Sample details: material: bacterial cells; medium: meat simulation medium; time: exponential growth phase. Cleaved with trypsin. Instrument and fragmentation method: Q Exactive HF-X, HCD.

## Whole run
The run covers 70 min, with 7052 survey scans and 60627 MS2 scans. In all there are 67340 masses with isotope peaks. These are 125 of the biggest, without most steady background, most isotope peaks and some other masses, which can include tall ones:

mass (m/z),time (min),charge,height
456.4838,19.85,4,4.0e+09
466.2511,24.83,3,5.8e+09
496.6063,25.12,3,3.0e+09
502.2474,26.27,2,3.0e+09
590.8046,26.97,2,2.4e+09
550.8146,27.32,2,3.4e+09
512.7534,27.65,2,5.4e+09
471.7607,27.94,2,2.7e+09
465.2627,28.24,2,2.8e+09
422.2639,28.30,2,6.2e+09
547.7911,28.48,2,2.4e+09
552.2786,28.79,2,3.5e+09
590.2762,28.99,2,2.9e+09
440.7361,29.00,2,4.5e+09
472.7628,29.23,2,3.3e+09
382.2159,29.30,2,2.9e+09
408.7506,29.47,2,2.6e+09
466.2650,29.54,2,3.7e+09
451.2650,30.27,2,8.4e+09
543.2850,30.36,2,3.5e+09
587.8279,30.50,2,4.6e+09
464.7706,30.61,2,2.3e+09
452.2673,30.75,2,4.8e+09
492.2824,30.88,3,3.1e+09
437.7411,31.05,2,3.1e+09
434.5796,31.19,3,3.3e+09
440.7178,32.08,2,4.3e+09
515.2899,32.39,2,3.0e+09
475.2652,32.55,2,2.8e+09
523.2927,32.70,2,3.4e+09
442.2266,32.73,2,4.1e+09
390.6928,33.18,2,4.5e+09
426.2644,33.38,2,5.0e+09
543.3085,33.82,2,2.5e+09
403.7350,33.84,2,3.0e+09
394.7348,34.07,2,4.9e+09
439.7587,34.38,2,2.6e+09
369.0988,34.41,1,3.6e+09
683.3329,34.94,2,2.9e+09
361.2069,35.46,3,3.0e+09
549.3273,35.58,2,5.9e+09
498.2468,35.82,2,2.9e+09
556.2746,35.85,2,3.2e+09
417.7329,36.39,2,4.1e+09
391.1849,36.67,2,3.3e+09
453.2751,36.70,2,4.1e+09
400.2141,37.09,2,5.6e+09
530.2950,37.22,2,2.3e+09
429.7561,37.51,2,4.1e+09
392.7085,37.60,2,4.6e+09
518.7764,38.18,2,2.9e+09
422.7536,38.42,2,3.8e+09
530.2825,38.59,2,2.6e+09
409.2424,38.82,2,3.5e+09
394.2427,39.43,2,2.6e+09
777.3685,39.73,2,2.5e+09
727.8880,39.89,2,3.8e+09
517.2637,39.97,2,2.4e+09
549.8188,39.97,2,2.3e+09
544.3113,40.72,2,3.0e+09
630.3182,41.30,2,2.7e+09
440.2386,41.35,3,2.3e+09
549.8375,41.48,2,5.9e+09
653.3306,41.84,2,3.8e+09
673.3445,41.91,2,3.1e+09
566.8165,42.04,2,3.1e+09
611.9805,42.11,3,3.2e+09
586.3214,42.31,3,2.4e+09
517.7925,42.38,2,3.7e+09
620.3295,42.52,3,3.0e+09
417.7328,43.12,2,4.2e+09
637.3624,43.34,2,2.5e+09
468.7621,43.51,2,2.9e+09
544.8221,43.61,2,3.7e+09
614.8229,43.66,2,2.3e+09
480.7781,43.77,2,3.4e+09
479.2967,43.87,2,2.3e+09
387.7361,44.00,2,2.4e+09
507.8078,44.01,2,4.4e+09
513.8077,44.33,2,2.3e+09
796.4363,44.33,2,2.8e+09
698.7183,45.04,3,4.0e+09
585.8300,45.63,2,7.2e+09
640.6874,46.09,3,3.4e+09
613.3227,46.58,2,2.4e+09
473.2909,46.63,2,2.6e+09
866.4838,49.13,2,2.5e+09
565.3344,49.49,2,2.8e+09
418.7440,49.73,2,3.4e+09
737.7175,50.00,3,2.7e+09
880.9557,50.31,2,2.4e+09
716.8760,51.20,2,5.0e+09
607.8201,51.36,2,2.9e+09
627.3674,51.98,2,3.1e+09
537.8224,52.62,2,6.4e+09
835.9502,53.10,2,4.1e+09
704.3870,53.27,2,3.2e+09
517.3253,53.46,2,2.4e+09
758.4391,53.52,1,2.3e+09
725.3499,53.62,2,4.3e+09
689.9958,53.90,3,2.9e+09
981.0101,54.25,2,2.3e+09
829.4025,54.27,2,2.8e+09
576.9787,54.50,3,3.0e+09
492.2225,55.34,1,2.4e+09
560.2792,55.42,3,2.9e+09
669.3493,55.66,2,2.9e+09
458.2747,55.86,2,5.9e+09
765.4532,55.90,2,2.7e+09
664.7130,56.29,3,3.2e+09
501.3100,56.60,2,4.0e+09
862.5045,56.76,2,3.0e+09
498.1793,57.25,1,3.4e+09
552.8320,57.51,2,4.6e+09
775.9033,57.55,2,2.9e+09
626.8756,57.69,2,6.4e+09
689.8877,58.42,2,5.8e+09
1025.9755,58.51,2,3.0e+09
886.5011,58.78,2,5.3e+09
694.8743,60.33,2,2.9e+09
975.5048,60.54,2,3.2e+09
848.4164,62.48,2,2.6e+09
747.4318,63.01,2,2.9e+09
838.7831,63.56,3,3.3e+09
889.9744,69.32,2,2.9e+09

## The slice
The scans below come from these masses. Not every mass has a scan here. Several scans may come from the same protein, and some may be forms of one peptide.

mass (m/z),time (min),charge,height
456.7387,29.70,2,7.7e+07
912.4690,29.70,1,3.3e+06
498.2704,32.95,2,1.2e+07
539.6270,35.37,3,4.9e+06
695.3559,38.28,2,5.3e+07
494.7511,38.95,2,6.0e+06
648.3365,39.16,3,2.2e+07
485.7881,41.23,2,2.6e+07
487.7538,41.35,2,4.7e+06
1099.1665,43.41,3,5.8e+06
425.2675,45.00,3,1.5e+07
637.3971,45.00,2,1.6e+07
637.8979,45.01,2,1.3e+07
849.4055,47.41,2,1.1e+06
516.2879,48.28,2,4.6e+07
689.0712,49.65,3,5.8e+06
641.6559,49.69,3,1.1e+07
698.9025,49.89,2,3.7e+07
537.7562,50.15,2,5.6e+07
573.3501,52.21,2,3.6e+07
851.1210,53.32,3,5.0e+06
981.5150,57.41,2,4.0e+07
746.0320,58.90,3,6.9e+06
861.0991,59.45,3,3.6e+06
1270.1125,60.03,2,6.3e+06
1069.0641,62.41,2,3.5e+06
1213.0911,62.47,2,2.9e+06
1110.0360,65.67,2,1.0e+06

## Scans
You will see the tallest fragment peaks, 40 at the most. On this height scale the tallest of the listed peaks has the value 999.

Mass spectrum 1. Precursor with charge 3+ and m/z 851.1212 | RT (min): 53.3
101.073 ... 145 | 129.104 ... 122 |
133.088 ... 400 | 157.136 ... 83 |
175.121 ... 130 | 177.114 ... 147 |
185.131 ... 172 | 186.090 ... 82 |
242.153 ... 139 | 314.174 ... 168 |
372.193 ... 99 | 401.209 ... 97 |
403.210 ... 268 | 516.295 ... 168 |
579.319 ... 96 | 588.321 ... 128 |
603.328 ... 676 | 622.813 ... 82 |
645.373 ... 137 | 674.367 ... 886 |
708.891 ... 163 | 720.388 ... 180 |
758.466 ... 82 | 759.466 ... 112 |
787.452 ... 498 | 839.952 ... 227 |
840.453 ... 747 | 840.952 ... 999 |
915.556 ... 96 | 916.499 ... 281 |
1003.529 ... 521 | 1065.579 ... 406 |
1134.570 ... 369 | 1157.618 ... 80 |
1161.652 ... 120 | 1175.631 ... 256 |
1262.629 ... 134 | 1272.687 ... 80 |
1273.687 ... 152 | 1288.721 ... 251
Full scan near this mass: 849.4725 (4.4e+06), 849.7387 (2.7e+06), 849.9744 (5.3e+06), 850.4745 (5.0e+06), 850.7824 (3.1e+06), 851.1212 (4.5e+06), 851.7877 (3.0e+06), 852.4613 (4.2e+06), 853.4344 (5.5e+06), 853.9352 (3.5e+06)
Ion assignments:
y1: 175.121
y3: 403.210
y4: 516.295
y5: 603.328
y6: 674.367
y7: 787.452
y8: 916.499
y9: 1003.529
y10: 1134.570
y11: 1262.629
b2: 186.090
b8: 720.388
b13: 1175.631
b13^2: 588.321
b14: 1288.721
b15^2: 708.891
y11-H2O^2: 622.813
b13-H2O: 1157.618
b13-H2O^2: 579.319
int(AI-CO): 157.136
int(AI): 185.131
int(IQ): 242.153
int(EIA): 314.174
int(SEIA): 401.209
imm. Q: 101.073
Putative IDs: {"ANGGAVLHPSLSAIQMSEIASINNR selected as M+1": "very high, 99%"}
Source protein: NAD kinase (nadK, A0AB35FXK2)

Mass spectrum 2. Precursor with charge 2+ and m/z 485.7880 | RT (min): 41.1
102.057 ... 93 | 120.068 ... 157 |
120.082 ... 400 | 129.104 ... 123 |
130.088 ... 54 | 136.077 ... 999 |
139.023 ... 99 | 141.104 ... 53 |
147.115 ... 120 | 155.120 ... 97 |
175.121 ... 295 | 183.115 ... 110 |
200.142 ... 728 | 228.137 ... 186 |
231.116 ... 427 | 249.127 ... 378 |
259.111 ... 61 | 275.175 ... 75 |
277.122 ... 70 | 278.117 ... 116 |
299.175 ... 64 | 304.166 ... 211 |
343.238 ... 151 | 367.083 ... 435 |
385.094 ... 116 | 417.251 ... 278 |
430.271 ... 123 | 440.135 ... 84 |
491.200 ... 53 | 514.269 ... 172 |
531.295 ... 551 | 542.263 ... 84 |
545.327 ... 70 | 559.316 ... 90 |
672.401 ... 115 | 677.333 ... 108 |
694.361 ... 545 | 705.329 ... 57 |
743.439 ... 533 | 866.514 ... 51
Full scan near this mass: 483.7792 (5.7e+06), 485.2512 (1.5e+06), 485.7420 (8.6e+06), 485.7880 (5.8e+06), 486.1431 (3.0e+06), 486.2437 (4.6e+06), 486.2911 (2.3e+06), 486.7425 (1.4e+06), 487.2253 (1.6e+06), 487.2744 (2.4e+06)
Ion assignments:
y1: 147.115
y3: 343.238
y4: 430.271
y5: 559.316
y6: 672.401
y7: 743.439
b2: 228.137
b3: 299.175
y1-H2O: 129.104
y1-NH3: 130.088
a2: 200.142
imm. E: 102.057
Putative IDs: {"NIAIESPVK": "very high, 99%"}
Source protein: HlyC/CorC family transporter (KII88_06405, A0AB35G0N2)

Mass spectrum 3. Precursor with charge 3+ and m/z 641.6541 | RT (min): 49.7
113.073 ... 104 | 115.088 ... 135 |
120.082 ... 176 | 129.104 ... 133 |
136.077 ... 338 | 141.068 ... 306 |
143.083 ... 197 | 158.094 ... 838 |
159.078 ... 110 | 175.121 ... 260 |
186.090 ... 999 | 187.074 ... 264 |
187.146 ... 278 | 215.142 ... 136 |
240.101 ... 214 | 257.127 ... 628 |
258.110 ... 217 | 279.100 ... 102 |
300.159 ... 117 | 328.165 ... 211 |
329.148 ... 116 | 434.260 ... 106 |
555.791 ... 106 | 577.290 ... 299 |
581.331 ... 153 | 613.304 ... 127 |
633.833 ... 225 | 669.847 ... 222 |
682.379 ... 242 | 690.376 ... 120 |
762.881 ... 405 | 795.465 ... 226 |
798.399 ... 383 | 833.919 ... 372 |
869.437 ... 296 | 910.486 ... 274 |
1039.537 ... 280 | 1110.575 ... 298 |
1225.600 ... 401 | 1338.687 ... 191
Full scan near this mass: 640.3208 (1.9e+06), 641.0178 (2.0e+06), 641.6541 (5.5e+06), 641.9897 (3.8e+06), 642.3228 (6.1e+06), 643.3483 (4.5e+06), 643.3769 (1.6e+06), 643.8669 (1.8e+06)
Ion assignments:
y1: 175.121
y3: 434.260
y4: 581.331
y5: 682.379
y6: 795.465
y7: 910.486
y8: 1039.537
y9: 1110.575
y9^2: 555.791
y10: 1225.600
y10^2: 613.304
y11: 1338.687
y11^2: 669.847
y13^2: 762.881
y14^2: 798.399
y15^2: 833.919
y16^2: 869.437
b2: 186.090
b3: 257.127
b4: 328.165
b3-NH3: 240.101
a2: 158.094
int(AA-CO): 115.088
int(AA): 143.083
int(GE-CO): 159.078
int(GE): 187.074
int(LT-CO): 187.146
int(LT): 215.142
int(AGE): 258.110
int(GEL): 300.159
int(AAGE): 329.148
imm. F: 120.082
Putative IDs: {"NAAAAGELDAEDLTFMKR": "very high, 99%"}
Source protein: HlyC/CorC family transporter (KII88_06405, A0AB35G0N2)

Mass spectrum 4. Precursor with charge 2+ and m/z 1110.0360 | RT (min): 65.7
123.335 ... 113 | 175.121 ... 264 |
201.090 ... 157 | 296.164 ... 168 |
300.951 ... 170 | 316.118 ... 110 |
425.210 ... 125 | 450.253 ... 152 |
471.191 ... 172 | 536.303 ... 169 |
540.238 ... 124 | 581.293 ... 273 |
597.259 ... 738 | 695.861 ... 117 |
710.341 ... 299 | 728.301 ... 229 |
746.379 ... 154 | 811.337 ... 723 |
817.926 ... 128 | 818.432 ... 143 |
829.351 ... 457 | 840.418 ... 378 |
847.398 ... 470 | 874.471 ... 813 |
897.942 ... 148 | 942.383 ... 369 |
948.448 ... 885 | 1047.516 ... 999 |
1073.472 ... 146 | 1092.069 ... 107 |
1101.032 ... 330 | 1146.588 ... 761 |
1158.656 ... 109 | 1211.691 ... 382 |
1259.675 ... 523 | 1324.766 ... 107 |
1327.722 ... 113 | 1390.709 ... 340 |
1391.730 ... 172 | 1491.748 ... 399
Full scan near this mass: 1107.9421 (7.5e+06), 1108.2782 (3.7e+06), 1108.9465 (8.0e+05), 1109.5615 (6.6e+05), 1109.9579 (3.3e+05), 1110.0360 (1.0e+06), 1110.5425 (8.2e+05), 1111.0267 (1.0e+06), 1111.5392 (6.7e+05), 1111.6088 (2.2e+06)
Ion assignments:
y1: 175.121
y4: 450.253
y5: 581.293
y6: 710.341
y7: 847.398
y8: 948.448
y9: 1047.516
y10: 1146.588
y11: 1259.675
y12: 1390.709
y12^2: 695.861
y13^2: 746.379
y15^2: 840.418
b3: 296.164
b4: 425.210
b5: 540.238
b6: 597.259
b7: 728.301
b8: 829.351
b10: 1073.472
b8-H2O: 811.337
b9-H2O: 942.383
precursor-H2O^2: 1101.032
int(AE): 201.090
int(AED): 316.118
Putative IDs: {"(pyro)-QLAEDGMTMLVVTHEMGFAR": "very high, 99%"}
Source protein: Amino acid ABC transporter ATP-binding protein (KII88_04520, A0AB35FYN9)

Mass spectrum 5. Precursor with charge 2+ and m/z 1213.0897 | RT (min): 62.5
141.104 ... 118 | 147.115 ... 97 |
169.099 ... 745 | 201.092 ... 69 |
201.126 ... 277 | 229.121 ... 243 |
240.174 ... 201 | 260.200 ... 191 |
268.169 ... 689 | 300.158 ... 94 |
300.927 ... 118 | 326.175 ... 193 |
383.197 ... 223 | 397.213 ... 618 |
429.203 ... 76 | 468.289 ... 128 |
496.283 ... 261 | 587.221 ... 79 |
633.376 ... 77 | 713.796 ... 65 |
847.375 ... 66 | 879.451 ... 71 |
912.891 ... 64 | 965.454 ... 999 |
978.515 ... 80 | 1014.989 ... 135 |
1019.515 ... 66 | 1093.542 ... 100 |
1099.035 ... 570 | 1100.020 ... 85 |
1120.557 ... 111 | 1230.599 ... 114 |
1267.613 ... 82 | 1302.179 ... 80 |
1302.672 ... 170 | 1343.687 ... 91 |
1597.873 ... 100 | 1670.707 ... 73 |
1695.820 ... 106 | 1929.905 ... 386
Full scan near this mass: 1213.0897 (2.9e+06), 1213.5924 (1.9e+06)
Ion assignments:
y1: 147.115
y2: 260.200
y5: 633.376
y7: 879.451
y8: 978.515
y9: 1093.542
y10: 1230.599
y11: 1343.687
y16: 1929.905
y16^2: 965.454
y17^2: 1014.989
y19^2: 1099.035
b2: 229.121
b3: 326.175
b4: 397.213
b5: 496.283
a2: 201.126
a5: 468.289
int(PA-CO): 141.104
int(PA): 169.099
int(PAV): 268.169
int(PENMD): 587.221
Putative IDs: {"DIPAVPENMDLHDVMDEMIIK": "very high, 99%"}
Source protein: HlyC/CorC family transporter (KII88_06405, A0AB35G0N2)

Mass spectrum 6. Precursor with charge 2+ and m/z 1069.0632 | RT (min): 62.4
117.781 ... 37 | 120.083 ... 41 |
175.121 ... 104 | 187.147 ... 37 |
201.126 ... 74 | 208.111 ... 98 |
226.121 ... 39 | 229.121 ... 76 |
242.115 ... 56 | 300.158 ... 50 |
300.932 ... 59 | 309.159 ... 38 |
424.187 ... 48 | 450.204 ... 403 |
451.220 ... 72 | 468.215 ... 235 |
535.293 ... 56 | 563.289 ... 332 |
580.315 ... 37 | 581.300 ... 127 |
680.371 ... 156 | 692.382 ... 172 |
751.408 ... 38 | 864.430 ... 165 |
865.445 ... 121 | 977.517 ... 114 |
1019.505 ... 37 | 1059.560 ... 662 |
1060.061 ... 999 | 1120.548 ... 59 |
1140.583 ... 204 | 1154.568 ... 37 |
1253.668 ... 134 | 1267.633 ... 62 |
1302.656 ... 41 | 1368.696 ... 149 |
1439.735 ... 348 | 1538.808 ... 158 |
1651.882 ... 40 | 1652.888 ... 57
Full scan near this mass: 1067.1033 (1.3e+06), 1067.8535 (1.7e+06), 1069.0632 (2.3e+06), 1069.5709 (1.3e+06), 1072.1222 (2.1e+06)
Ion assignments:
y1: 175.121
y5: 692.382
y7: 864.430
y8: 977.517
y9: 1140.583
y10: 1253.668
y11: 1368.696
y12: 1439.735
y13: 1538.808
y14: 1651.882
b2: 226.121
b2-H2O: 208.111
b3-H2O: 309.159
b5-NH3: 468.215
b6-H2O: 580.315
b6-NH3: 581.300
b7-NH3: 680.371
b8-NH3: 751.408
b9-H2O: 865.445
precursor-H2O^2: 1059.560
precursor-NH3^2: 1060.061
int(DI-CO): 201.126
int(DI): 229.121
int(ADI): 300.158
imm. F: 120.083
y14 iso1: 1652.888
Putative IDs: {"QPTGTLVADIYLGDQIFER selected as M+1": "very high, 99%"}
Source protein: NAD kinase (nadK, A0AB35FXK2)

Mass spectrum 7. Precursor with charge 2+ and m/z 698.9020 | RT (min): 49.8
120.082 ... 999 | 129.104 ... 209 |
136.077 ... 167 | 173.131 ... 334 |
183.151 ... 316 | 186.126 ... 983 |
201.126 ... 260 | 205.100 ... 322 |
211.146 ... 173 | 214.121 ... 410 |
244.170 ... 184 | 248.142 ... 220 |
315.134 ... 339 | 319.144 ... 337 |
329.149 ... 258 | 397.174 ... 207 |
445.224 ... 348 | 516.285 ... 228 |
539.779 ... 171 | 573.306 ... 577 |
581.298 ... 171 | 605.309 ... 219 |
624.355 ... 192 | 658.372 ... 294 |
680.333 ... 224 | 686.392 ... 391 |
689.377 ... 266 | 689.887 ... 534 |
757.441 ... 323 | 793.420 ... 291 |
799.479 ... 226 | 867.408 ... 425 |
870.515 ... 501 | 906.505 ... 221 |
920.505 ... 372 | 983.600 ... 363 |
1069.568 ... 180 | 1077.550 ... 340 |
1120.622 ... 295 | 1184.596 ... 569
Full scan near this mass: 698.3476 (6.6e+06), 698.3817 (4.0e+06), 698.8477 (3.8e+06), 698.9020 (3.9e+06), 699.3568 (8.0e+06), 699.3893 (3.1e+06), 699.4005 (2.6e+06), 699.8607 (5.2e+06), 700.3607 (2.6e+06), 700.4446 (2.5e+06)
Ion assignments:
y6: 516.285
y7: 573.306
y8: 686.392
y9: 799.479
y10: 870.515
y11: 983.600
b3: 315.134
y1-H2O: 129.104
y2-H2O: 186.126
b4-NH3: 397.174
b6-NH3: 581.298
Putative IDs: {"QGEVIAILGPSGAGK": "very high, 99%"}
Source protein: Amino acid ABC transporter ATP-binding protein (KII88_04520, A0AB35FYN9)
Looks chimeric with: NVDYLIEYGSPK [z=2] - b2 214.121, y2 244.170, b3 329.149, y6 680.333, y7 793.420, y8 906.505, y9 1069.568, y10 1184.596

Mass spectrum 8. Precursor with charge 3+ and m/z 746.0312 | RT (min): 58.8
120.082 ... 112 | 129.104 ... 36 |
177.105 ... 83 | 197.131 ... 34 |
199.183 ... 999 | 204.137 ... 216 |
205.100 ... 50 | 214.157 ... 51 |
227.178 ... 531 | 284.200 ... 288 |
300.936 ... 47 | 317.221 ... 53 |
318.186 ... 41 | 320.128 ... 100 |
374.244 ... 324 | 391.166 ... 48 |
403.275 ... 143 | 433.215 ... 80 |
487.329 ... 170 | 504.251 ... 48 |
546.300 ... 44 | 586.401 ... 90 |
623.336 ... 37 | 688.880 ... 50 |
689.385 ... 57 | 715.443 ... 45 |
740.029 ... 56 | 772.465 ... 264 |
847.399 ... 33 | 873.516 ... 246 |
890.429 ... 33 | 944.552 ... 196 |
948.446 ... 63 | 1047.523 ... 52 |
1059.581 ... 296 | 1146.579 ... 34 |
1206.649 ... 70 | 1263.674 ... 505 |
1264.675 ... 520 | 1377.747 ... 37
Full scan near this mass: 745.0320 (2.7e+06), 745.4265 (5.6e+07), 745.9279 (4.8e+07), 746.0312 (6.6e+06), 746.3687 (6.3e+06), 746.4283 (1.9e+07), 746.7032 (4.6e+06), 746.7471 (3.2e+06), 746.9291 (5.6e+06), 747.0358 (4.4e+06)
Against scan 4, the neutral mass is about 17.01 Da heavier. Recurring here: scan 4's y7, y8, y9 and y10.
Ion assignments:
y7: 847.399
y8: 948.446
y9: 1047.523
y10: 1146.579
y4-NH3: 433.215
a2: 214.157
precursor-H2O^3: 740.029
imm. F: 120.082
Putative IDs: {"QLAEDGMTMLVVTHEMGFAR": "low, 60%"}
Source protein: Amino acid ABC transporter ATP-binding protein (KII88_04520, A0AB35FYN9), if the peptide is right

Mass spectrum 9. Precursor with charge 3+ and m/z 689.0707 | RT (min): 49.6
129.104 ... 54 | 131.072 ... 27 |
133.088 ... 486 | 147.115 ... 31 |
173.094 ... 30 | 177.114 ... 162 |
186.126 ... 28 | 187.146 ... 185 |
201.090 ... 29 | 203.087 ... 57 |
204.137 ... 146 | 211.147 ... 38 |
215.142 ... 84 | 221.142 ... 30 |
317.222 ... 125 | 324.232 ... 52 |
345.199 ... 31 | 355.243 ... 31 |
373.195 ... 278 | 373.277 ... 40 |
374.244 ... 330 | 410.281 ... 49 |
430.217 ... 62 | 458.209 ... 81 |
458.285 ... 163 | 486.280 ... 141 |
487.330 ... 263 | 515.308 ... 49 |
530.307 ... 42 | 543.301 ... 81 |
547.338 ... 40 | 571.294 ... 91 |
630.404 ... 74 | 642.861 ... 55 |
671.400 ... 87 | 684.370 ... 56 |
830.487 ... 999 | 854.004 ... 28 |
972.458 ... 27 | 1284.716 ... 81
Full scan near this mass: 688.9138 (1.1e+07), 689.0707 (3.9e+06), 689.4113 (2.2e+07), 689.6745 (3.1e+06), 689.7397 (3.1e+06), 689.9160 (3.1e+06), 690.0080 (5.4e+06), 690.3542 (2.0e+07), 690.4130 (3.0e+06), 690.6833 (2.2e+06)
Ion assignments:
y1: 147.115
y9^2: 530.307
y11: 1284.716
y11^2: 642.861
y15^2: 854.004
b2: 215.142
y1-H2O: 129.104
a2: 187.146
Putative IDs: {"TLGSPLIVPQGQEIIM(ox)KPK": "high, 90%"}
Source protein: NAD kinase (nadK, A0AB35FXK2)

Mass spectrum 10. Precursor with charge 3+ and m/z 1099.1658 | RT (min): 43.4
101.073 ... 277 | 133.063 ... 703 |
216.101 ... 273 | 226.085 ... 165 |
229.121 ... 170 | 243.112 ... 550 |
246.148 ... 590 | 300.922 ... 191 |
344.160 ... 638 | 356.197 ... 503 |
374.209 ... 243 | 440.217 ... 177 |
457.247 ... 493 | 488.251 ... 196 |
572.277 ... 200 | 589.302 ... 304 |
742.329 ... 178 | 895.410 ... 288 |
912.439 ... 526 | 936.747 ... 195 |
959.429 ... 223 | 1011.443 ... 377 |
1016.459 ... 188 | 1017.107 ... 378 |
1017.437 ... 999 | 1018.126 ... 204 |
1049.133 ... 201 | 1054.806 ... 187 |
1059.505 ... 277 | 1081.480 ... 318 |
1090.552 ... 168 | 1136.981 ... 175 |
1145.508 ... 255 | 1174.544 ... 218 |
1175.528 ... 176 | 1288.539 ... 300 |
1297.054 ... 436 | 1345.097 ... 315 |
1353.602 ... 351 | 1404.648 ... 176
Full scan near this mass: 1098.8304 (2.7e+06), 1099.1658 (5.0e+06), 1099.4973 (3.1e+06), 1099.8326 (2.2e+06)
Ion assignments:
y1: 133.063
y2: 246.148
y3: 374.209
y4: 488.251
y5: 589.302
b6: 742.329
b8: 912.439
b9: 1059.505
b10: 1174.544
b16^2: 959.429
b17^2: 1016.459
b19^2: 1145.508
b22^2: 1297.054
b23^2: 1353.602
y2-NH3: 229.121
y3-H2O: 356.197
y5-NH3: 572.277
b2-H2O: 226.085
b8-NH3: 895.410
b19-NH3^2: 1136.981
b22-NH3^2: 1288.539
b23-NH3^2: 1345.097
a1: 101.073
a2: 216.101
int(QN): 243.112
int(TNQ): 344.160
int(ITNQ): 457.247
Putative IDs: {"QDRNNNGIFDEDENKQNEESSEITNQLN selected as M+1": "high, 90%"}
Source protein: HlyC/CorC family transporter (KII88_06405, A0AB35G0N2)

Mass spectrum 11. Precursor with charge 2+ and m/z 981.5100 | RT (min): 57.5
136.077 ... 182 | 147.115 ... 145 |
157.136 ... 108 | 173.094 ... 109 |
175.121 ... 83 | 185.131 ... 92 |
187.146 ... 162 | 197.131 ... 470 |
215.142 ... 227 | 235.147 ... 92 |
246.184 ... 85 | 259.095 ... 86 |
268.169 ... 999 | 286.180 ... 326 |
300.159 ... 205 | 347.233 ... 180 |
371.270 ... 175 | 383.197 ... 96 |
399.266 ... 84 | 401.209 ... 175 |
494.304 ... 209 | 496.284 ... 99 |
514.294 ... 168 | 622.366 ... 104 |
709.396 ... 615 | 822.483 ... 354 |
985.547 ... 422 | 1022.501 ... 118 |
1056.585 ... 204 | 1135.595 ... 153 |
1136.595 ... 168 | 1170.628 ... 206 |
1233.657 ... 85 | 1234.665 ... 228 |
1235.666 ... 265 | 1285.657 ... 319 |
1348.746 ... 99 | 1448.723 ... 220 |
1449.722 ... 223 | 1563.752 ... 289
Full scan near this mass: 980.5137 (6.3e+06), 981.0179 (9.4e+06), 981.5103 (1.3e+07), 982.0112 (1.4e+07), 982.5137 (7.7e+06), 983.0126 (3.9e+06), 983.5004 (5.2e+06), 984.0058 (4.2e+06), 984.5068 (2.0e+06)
Ion assignments:
y1: 147.115
y2: 246.184
y3: 347.233
y4: 494.304
y5: 622.366
y6: 709.396
y7: 822.483
y8: 985.547
y9: 1056.585
y10: 1170.628
y11: 1285.657
y12: 1448.723
y13: 1563.752
b2: 215.142
b3: 286.180
b4: 399.266
b5: 514.294
b2-H2O: 197.131
b3-H2O: 268.169
b5-H2O: 496.284
a2: 187.146
a4: 371.270
int(AL-CO): 157.136
int(TA): 173.094
int(AL): 185.131
int(ALD): 300.159
int(TALD): 401.209
imm. Y: 136.077
y12 iso1: 1449.722
Putative IDs: {"LTALDYDNAYISQFTVK": "very high, 99%"}
Source protein: HlyC/CorC family transporter (KII88_06405, A0AB35G0N2)

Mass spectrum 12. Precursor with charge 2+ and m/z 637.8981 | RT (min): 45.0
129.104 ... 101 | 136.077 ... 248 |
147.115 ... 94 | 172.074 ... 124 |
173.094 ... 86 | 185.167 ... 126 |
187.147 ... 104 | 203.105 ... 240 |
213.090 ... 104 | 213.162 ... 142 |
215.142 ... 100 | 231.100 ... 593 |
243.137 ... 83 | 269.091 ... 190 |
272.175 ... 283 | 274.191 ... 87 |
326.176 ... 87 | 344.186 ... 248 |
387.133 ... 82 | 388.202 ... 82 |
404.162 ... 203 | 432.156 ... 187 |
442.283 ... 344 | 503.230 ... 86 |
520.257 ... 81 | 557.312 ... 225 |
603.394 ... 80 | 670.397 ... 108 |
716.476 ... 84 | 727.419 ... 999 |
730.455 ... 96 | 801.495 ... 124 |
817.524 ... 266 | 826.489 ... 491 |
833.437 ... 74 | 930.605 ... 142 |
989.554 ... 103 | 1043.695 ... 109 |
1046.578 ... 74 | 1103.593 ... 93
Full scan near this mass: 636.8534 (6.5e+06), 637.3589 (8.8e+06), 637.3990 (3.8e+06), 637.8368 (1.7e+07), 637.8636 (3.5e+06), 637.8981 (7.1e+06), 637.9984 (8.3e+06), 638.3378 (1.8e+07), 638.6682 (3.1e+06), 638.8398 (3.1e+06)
Ion assignments:
y1: 147.115
y5: 603.394
y6: 716.476
y7: 817.524
y8: 930.605
y9: 1043.695
b2: 231.100
b3: 344.186
y1-H2O: 129.104
b2-H2O: 213.090
b3-H2O: 326.176
a2: 203.105
Putative IDs: {"TELLTITNLKK selected as M+1": "very high, 99%"}
Source protein: Amino acid ABC transporter ATP-binding protein (KII88_04520, A0AB35FYN9)

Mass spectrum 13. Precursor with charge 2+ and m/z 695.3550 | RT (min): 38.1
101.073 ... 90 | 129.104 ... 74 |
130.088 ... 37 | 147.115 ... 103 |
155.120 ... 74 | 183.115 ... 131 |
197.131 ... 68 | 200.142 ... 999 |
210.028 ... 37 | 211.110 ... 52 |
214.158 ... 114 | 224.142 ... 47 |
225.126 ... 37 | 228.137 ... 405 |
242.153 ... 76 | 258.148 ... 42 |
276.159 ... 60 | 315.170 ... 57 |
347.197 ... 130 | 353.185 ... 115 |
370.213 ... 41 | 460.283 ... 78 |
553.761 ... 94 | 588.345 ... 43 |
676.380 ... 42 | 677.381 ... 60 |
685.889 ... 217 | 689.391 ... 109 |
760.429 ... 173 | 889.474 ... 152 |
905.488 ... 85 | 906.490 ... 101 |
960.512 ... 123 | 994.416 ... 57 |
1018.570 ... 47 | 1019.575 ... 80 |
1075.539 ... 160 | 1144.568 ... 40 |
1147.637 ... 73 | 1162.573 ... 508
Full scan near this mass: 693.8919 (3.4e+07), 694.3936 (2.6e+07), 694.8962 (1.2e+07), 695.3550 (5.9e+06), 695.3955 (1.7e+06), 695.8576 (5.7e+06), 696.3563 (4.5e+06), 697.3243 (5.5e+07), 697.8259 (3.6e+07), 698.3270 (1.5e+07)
Ion assignments:
y1: 147.115
y2: 276.159
y3: 347.197
y4: 460.283
y5: 588.345
y6: 689.391
y7: 760.429
y8: 889.474
y9: 960.512
y10: 1075.539
y11: 1162.573
b2: 228.137
b3: 315.170
y1-H2O: 129.104
y1-NH3: 130.088
y2-H2O: 258.148
y11-H2O: 1144.568
b2-NH3: 211.110
a2: 200.142
int(QL-CO): 214.158
int(QL): 242.153
imm. Q: 101.073
Putative IDs: {"NLSDAEATQLAEK": "very high, 99%"}
Source protein: a variant or close relative of Amino acid ABC transporter ATP-binding protein (KII88_04520, A0AB35FYN9)

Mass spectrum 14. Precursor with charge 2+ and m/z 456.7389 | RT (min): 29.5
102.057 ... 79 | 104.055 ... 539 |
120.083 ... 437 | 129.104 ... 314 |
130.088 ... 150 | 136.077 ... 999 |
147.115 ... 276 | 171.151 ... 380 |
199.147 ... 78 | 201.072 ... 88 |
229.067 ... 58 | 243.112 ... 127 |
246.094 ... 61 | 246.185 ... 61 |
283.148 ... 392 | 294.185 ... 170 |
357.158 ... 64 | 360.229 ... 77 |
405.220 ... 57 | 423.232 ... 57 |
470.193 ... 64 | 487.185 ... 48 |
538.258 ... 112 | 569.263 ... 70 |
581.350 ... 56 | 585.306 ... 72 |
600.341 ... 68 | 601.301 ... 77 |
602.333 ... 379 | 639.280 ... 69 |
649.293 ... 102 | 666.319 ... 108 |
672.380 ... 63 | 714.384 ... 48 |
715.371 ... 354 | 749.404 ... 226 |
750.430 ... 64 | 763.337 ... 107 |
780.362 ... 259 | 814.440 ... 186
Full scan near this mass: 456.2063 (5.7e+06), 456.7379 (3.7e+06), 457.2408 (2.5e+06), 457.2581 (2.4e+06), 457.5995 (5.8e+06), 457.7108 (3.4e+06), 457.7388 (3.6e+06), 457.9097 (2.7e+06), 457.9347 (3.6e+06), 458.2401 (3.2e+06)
Ion assignments:
y1: 147.115
y2: 246.185
y3: 360.229
y5: 602.333
y6: 749.404
y1-H2O: 129.104
y1-NH3: 130.088
y5-NH3: 585.306
a2: 283.148
int(NQ): 243.112
int(NQN): 357.158
imm. F: 120.083
imm. Y: 136.077
Putative IDs: {"YFNQNVK": "very high, 99%"}
Source protein: HlyC/CorC family transporter (KII88_06405, A0AB35G0N2)

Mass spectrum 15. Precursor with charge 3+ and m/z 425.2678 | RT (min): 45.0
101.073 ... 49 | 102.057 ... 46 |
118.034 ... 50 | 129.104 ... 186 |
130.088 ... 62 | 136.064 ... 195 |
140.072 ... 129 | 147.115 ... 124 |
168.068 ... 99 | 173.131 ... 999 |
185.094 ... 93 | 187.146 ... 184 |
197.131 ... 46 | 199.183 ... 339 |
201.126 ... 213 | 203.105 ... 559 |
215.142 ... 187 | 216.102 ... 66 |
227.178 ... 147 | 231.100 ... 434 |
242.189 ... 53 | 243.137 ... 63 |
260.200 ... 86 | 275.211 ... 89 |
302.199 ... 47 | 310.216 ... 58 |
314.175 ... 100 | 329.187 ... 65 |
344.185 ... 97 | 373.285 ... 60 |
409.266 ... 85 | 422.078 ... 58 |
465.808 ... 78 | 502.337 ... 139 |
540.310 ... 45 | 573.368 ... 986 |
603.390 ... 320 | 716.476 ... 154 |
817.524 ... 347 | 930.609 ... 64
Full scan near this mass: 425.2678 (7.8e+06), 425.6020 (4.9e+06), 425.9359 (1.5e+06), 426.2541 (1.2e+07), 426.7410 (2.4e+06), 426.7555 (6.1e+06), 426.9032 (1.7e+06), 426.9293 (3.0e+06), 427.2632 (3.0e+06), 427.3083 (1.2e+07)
Ion assignments:
y1: 147.115
y2: 275.211
y4: 502.337
y5: 603.390
y5^2: 302.199
y6: 716.476
y7: 817.524
y7^2: 409.266
y8: 930.609
y8^2: 465.808
b2: 231.100
b3: 344.185
y1-H2O: 129.104
y1-NH3: 130.088
b5-H2O: 540.310
a2: 203.105
int(ITN): 329.187
imm. E: 102.057
Putative IDs: {"TELLTITNLKK": "very high, 99%"}
Source protein: Amino acid ABC transporter ATP-binding protein (KII88_04520, A0AB35FYN9)

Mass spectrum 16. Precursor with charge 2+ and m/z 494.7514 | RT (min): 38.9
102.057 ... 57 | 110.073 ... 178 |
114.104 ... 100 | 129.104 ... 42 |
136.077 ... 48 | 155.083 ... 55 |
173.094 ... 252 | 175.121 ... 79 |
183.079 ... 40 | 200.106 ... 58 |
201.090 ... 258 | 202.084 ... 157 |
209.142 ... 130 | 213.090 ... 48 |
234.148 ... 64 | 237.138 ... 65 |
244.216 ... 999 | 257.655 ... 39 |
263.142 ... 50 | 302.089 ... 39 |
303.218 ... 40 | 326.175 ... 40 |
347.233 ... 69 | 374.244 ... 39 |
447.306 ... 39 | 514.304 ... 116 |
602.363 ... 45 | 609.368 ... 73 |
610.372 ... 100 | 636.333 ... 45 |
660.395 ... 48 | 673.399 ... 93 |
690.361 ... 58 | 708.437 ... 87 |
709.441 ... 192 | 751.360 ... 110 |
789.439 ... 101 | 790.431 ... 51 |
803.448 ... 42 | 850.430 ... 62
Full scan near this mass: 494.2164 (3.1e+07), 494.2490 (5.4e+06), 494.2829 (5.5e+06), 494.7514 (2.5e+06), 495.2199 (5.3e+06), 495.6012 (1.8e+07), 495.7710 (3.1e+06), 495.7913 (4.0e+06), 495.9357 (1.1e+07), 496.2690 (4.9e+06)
Ion assignments:
y1: 175.121
y4: 636.333
y5: 751.360
y6: 850.430
b2: 237.138
a2: 209.142
imm. H: 110.073
Putative IDs: {"HVDFWQR selected as M+1": "moderate, 65%"}
Source protein: NAD kinase (nadK, A0AB35FXK2), if the peptide is right

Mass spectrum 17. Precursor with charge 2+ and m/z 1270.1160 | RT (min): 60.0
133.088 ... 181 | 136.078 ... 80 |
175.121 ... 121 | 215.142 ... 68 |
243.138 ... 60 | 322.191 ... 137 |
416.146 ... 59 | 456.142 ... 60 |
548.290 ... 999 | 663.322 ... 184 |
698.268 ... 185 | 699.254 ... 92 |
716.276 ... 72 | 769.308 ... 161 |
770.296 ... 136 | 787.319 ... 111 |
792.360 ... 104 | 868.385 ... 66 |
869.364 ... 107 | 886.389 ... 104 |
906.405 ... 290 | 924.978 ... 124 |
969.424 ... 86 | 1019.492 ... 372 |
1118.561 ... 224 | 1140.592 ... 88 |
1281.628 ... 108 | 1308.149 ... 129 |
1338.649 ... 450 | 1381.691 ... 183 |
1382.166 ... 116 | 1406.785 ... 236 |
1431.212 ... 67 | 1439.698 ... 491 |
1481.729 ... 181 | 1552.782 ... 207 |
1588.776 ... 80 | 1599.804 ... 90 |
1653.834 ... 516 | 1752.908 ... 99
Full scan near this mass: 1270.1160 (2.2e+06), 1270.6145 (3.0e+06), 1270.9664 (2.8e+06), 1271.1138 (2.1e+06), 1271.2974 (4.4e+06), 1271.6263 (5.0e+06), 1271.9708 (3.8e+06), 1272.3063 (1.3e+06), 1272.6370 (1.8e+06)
Ion assignments:
y1: 175.121
y2: 322.191
y4: 548.290
y5: 663.322
y6: 792.360
y7: 906.405
y8: 1019.492
y9: 1118.561
y10: 1281.628
y11: 1338.649
y12: 1439.698
y13: 1552.782
y14: 1653.834
y15: 1752.908
b2: 243.138
b6: 716.276
b7: 787.319
b8: 886.389
b6-H2O: 698.268
b6-NH3: 699.254
b7-H2O: 769.308
b7-NH3: 770.296
b8-H2O: 868.385
b8-NH3: 869.364
b9-H2O: 969.424
a2: 215.142
int(DNDA): 416.146
imm. Y: 136.078
Putative IDs: {"ELEDNDAVTLTGYVLNEDPEFR": "very high, 99%"}
Source protein: HlyC/CorC family transporter (KII88_06405, A0AB35G0N2)

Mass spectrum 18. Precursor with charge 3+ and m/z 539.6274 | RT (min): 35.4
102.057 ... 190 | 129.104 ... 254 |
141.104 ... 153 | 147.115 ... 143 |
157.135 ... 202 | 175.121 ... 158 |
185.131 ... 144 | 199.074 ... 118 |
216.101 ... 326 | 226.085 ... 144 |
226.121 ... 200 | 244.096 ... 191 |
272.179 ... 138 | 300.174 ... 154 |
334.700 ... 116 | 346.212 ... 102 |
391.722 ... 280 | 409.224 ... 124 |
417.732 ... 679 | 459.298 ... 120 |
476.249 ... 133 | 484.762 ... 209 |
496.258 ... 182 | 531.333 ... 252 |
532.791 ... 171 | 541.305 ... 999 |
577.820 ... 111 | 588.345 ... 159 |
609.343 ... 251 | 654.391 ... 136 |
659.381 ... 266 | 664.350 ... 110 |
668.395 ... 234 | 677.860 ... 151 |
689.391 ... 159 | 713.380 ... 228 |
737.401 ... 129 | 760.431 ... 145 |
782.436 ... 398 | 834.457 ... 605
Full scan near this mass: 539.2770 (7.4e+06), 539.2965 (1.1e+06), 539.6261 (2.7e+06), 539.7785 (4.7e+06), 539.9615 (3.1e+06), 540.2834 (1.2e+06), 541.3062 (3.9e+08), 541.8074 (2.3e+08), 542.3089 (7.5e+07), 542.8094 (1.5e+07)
Against scan 13, this peptide measures about 227.16 Da heavier. Recurring here: that scan's y1, y5, y6 and y7.
Ion assignments:
y1: 147.115
y5: 588.345
y6: 689.391
y7: 760.431
imm. E: 102.057
Putative IDs: {"VKNLSDAEATQLAEK": "high, 90%"}
Source protein: a variant or close relative of Amino acid ABC transporter ATP-binding protein (KII88_04520, A0AB35FYN9)

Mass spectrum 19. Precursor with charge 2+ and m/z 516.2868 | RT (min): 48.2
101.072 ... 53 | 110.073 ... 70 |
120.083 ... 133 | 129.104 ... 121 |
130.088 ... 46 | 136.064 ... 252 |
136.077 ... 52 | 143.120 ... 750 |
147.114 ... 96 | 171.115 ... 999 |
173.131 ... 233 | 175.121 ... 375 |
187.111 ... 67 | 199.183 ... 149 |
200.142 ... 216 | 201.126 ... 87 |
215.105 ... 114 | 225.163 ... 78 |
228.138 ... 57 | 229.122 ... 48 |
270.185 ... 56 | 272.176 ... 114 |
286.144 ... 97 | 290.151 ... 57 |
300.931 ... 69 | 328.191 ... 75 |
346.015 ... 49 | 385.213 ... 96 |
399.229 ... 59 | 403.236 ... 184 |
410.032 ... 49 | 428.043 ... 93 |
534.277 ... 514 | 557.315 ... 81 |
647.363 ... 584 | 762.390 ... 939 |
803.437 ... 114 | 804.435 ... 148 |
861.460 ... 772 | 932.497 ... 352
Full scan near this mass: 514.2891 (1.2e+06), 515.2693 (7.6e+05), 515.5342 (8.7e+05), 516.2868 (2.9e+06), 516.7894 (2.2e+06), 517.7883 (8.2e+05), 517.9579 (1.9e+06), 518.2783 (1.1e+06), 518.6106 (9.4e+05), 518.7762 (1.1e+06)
Ion assignments:
y1: 175.121
y2: 290.151
y3: 403.236
y4: 534.277
y5: 647.363
y6: 762.390
y7: 861.460
y8: 932.497
b2: 171.115
b3: 270.185
b4: 385.213
a2: 143.120
int(VD-CO): 187.111
int(DI-CO): 201.126
int(VD): 215.105
int(DI): 229.122
int(AVD): 286.144
int(VDI): 328.191
int(AVDI): 399.229
Putative IDs: {"VAVDIMIDR": "very high, 99%"}
Source protein: HlyC/CorC family transporter (KII88_06405, A0AB35G0N2)

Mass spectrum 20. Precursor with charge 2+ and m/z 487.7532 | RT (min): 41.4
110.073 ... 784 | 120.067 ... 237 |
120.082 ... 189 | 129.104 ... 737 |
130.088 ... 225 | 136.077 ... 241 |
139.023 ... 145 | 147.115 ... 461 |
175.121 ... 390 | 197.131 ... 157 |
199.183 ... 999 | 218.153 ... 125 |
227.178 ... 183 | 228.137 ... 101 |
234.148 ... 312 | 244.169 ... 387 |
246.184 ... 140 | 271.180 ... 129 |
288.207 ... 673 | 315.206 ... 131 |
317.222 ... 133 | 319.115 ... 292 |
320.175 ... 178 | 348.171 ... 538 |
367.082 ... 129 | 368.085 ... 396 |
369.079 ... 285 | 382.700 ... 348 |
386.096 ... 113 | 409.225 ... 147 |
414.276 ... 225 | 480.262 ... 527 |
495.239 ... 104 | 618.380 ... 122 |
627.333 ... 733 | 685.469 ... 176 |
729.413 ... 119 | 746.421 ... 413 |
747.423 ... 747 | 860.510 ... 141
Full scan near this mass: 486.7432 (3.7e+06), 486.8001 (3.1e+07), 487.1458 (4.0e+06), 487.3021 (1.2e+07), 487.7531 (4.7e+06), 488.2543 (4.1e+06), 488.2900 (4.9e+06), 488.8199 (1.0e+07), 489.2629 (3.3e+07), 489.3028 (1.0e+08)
Ion assignments:
y1: 175.121
y3: 409.225
y4: 480.262
y5: 627.333
y6^2: 382.700
b3: 348.171
b4: 495.239
a3: 320.175
imm. H: 110.073
imm. F: 120.082
imm. Y: 136.077
Putative IDs: {"(pyro)-QVHFAAYR": "very high, 99%"}
Source protein: NAD kinase (nadK, A0AB35FXK2)

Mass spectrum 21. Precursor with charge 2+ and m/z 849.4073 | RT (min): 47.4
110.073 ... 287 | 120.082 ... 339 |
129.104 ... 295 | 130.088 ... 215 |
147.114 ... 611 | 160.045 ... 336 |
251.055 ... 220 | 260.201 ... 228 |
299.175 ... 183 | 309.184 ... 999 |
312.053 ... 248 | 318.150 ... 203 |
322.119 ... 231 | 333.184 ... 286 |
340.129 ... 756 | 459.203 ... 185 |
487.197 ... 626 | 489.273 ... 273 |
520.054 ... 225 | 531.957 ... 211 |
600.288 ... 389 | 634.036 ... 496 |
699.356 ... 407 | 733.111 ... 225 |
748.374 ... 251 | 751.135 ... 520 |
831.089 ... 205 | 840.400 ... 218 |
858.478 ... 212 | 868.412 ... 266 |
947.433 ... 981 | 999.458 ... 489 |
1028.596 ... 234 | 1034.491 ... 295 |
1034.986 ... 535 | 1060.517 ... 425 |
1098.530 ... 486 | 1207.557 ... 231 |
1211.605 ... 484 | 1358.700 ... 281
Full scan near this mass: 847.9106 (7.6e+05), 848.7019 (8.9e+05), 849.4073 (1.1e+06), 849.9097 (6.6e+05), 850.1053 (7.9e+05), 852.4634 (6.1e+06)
Ion assignments:
y1: 147.114
y2: 260.201
y7: 868.412
y8: 999.458
y9: 1098.530
y10: 1211.605
y11: 1358.700
y12^2: 748.374
b3: 340.129
b4: 487.197
b5: 600.288
b6: 699.356
y1-H2O: 129.104
y1-NH3: 130.088
b3-H2O: 322.119
a4: 459.203
precursor-H2O^2: 840.400
imm. H: 110.073
imm. F: 120.082
Putative IDs: {"SDHFLVMYDQSDIK": "very high, 99%"}
Source protein: NAD kinase (nadK, A0AB35FXK2)

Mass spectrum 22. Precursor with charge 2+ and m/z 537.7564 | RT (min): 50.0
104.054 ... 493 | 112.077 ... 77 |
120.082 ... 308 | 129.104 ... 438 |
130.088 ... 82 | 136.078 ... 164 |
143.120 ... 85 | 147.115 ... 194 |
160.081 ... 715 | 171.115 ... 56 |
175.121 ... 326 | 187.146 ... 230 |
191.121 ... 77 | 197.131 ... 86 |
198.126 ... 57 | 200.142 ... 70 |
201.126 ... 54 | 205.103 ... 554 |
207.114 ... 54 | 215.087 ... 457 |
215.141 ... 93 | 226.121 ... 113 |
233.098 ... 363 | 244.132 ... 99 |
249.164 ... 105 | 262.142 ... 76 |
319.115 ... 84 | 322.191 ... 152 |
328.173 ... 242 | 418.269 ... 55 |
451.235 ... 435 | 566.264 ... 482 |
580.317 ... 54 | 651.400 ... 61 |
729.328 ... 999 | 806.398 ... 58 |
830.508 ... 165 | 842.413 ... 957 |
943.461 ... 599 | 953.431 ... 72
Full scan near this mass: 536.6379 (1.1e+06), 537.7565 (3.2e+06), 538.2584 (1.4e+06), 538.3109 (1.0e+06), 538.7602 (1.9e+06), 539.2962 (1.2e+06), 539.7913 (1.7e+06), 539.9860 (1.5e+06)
Ion assignments:
y1: 175.121
y3: 451.235
y4: 566.264
y5: 729.328
y6: 842.413
y7: 943.461
b2: 233.098
b2-H2O: 215.087
b3-H2O: 328.173
a2: 205.103
int(TL-CO): 187.146
int(TL-H2O): 197.131
int(TL): 215.141
imm. M: 104.054
imm. F: 120.082
imm. Y: 136.078
Putative IDs: {"MTLYDFER": "very high, 99%"}
Source protein: HlyC/CorC family transporter (KII88_06405, A0AB35G0N2)

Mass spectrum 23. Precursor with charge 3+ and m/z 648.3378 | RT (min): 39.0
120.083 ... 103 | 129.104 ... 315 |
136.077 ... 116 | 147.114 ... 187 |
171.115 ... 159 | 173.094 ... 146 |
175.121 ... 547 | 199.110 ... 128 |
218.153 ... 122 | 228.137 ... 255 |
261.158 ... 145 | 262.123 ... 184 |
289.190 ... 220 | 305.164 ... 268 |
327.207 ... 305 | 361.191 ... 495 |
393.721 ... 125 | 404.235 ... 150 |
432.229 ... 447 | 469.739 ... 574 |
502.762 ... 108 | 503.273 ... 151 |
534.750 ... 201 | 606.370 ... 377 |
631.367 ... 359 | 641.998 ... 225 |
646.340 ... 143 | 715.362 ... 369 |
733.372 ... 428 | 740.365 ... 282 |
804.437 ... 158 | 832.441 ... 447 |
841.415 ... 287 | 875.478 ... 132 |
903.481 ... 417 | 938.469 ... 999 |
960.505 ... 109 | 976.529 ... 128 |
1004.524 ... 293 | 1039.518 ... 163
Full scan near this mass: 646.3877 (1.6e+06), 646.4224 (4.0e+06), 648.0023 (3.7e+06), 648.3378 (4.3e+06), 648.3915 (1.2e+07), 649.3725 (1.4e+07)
Ion assignments:
y1: 147.114
y2: 261.158
y7: 740.365
y8: 841.415
y9: 938.469
y9^2: 469.739
y10: 1039.518
b6: 646.340
b7: 733.372
b8: 832.441
b9: 903.481
b10: 1004.524
y1-H2O: 129.104
b7-H2O: 715.362
a9: 875.478
a10: 976.529
precursor-H2O^3: 641.998
int(GI): 171.115
int(AT): 173.094
int(TP): 199.110
imm. F: 120.083
imm. Y: 136.077
Putative IDs: {"FRGDGISVATPTGSTAYNK selected as M+1": "very high, 99%"}
Source protein: NAD kinase (nadK, A0AB35FXK2)

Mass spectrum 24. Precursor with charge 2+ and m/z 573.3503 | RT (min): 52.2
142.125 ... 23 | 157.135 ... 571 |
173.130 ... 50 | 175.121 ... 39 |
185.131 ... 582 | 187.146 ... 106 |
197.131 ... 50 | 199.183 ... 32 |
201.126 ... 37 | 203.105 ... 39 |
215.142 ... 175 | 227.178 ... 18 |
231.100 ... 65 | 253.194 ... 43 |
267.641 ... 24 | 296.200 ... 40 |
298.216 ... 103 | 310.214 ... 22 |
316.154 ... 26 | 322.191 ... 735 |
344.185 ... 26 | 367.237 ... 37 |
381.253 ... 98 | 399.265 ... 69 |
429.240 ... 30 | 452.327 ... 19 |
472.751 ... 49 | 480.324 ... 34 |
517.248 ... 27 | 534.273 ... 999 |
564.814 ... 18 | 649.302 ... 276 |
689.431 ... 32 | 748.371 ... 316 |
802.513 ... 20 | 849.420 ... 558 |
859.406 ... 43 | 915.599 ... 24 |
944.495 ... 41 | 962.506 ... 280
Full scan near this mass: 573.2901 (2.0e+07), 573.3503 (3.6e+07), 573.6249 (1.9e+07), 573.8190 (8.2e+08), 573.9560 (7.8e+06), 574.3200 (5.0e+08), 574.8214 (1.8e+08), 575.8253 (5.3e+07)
Against scan 15, the neutral mass is about 128.10 Da lighter. Recurring here: that scan's b2 and b3. Moved by the same mass: scan 15's y7 to 689.431 (y6 here), y8 to 802.513 (y7 here).
Ion assignments:
y6: 689.431
y7: 802.513
y8: 915.599
b2: 231.100
b3: 344.185
a2: 203.105
Putative IDs: {"TELLTITNLK": "high, 90%"}
Source protein: Amino acid ABC transporter ATP-binding protein (KII88_04520, A0AB35FYN9)
Looks chimeric with: ALLTVDPDFR [z=2] - y1 175.121, b2 185.131, b3 298.216, y2 322.191, b4 399.265, y4 534.273, y5 649.302, y6 748.371, y7 849.420, y8 962.506

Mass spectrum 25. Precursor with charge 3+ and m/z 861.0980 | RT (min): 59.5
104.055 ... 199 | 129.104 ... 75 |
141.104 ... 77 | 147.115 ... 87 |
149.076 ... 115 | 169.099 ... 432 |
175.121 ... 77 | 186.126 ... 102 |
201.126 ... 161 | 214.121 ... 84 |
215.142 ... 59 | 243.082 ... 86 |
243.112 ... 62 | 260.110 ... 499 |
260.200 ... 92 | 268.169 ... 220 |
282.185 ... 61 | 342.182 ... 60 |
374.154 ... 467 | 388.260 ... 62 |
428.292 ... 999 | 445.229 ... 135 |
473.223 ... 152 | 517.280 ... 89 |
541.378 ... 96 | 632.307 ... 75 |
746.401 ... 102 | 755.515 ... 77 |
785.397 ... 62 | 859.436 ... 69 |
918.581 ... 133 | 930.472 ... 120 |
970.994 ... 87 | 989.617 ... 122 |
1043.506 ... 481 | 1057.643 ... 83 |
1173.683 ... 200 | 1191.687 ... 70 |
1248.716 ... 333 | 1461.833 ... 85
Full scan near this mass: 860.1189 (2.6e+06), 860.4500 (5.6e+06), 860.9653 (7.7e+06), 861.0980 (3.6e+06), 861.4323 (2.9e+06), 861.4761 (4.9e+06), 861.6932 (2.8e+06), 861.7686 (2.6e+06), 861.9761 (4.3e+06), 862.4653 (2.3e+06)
Ion assignments:
y1: 175.121
y17^2: 1043.506
a2: 201.126
imm. M: 104.055
Putative IDs: {"DIPAVPENMDLHDVMDEMIIKR": "low, 40%"}
Source protein: HlyC/CorC family transporter (KII88_06405, A0AB35G0N2), if the peptide is right

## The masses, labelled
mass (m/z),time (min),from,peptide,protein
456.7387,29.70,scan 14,YFNQNVK,HlyC/CorC family transporter (A0AB35G0N2)
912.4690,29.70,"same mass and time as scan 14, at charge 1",YFNQNVK,HlyC/CorC family transporter (A0AB35G0N2)
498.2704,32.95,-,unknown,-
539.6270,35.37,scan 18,VKNLSDAEATQLAEK,a variant or close relative of Amino acid ABC transporter ATP-binding protein (A0AB35FYN9)
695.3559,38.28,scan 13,NLSDAEATQLAEK,a variant or close relative of Amino acid ABC transporter ATP-binding protein (A0AB35FYN9)
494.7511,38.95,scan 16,HVDFWQR selected as M+1 (uncertain),"nadK, if the peptide is right"
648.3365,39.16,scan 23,FRGDGISVATPTGSTAYNK selected as M+1,nadK
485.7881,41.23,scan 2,NIAIESPVK,HlyC/CorC family transporter (A0AB35G0N2)
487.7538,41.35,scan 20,(pyro)-QVHFAAYR,nadK
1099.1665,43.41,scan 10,QDRNNNGIFDEDENKQNEESSEITNQLN selected as M+1,HlyC/CorC family transporter (A0AB35G0N2)
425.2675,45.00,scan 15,TELLTITNLKK,Amino acid ABC transporter ATP-binding protein (A0AB35FYN9)
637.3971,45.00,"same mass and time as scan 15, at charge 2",TELLTITNLKK,Amino acid ABC transporter ATP-binding protein (A0AB35FYN9)
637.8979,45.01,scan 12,TELLTITNLKK selected as M+1,Amino acid ABC transporter ATP-binding protein (A0AB35FYN9)
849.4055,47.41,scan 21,SDHFLVMYDQSDIK,nadK
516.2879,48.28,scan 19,VAVDIMIDR,HlyC/CorC family transporter (A0AB35G0N2)
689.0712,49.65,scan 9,TLGSPLIVPQGQEIIM(ox)KPK,nadK
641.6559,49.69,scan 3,NAAAAGELDAEDLTFMKR,HlyC/CorC family transporter (A0AB35G0N2)
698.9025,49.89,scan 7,QGEVIAILGPSGAGK,Amino acid ABC transporter ATP-binding protein (A0AB35FYN9)
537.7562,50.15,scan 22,MTLYDFER,HlyC/CorC family transporter (A0AB35G0N2)
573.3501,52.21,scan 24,TELLTITNLK,Amino acid ABC transporter ATP-binding protein (A0AB35FYN9)
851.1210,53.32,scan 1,ANGGAVLHPSLSAIQMSEIASINNR selected as M+1,nadK
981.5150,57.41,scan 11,LTALDYDNAYISQFTVK,HlyC/CorC family transporter (A0AB35G0N2)
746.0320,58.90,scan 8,QLAEDGMTMLVVTHEMGFAR (uncertain),"Amino acid ABC transporter ATP-binding protein (A0AB35FYN9), if the peptide is right"
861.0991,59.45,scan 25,DIPAVPENMDLHDVMDEMIIKR (only a guess),"HlyC/CorC family transporter (A0AB35G0N2), if the peptide is right"
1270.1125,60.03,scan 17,ELEDNDAVTLTGYVLNEDPEFR,HlyC/CorC family transporter (A0AB35G0N2)
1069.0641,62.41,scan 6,QPTGTLVADIYLGDQIFER selected as M+1,nadK
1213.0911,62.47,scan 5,DIPAVPENMDLHDVMDEMIIK,HlyC/CorC family transporter (A0AB35G0N2)
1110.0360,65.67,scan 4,(pyro)-QLAEDGMTMLVVTHEMGFAR,Amino acid ABC transporter ATP-binding protein (A0AB35FYN9)

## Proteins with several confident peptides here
- Scans 1, 6, 9, 20, 21 and 23: 6 peptides of NAD kinase (nadK, A0AB35FXK2). These scans cover residues 127-189, 193-225 and 240-247 of its 264 residues. Scan 16 may belong here too.
- Scans 2, 3, 5, 10, 11, 14, 17, 19 and 22: 9 peptides of HlyC/CorC family transporter (KII88_06405, A0AB35G0N2). These scans cover residues 130-138, 194-211, 219-227, 292-312, 369-405, 417-433 and 440-467 of its 467 residues. Scan 25 may belong here too.
- Scans 4, 7, 12, 13, 15, 18 and 24: 6 peptides of Amino acid ABC transporter ATP-binding protein (KII88_04520, A0AB35FYN9) or of its close relatives. Scan 8 may belong here too.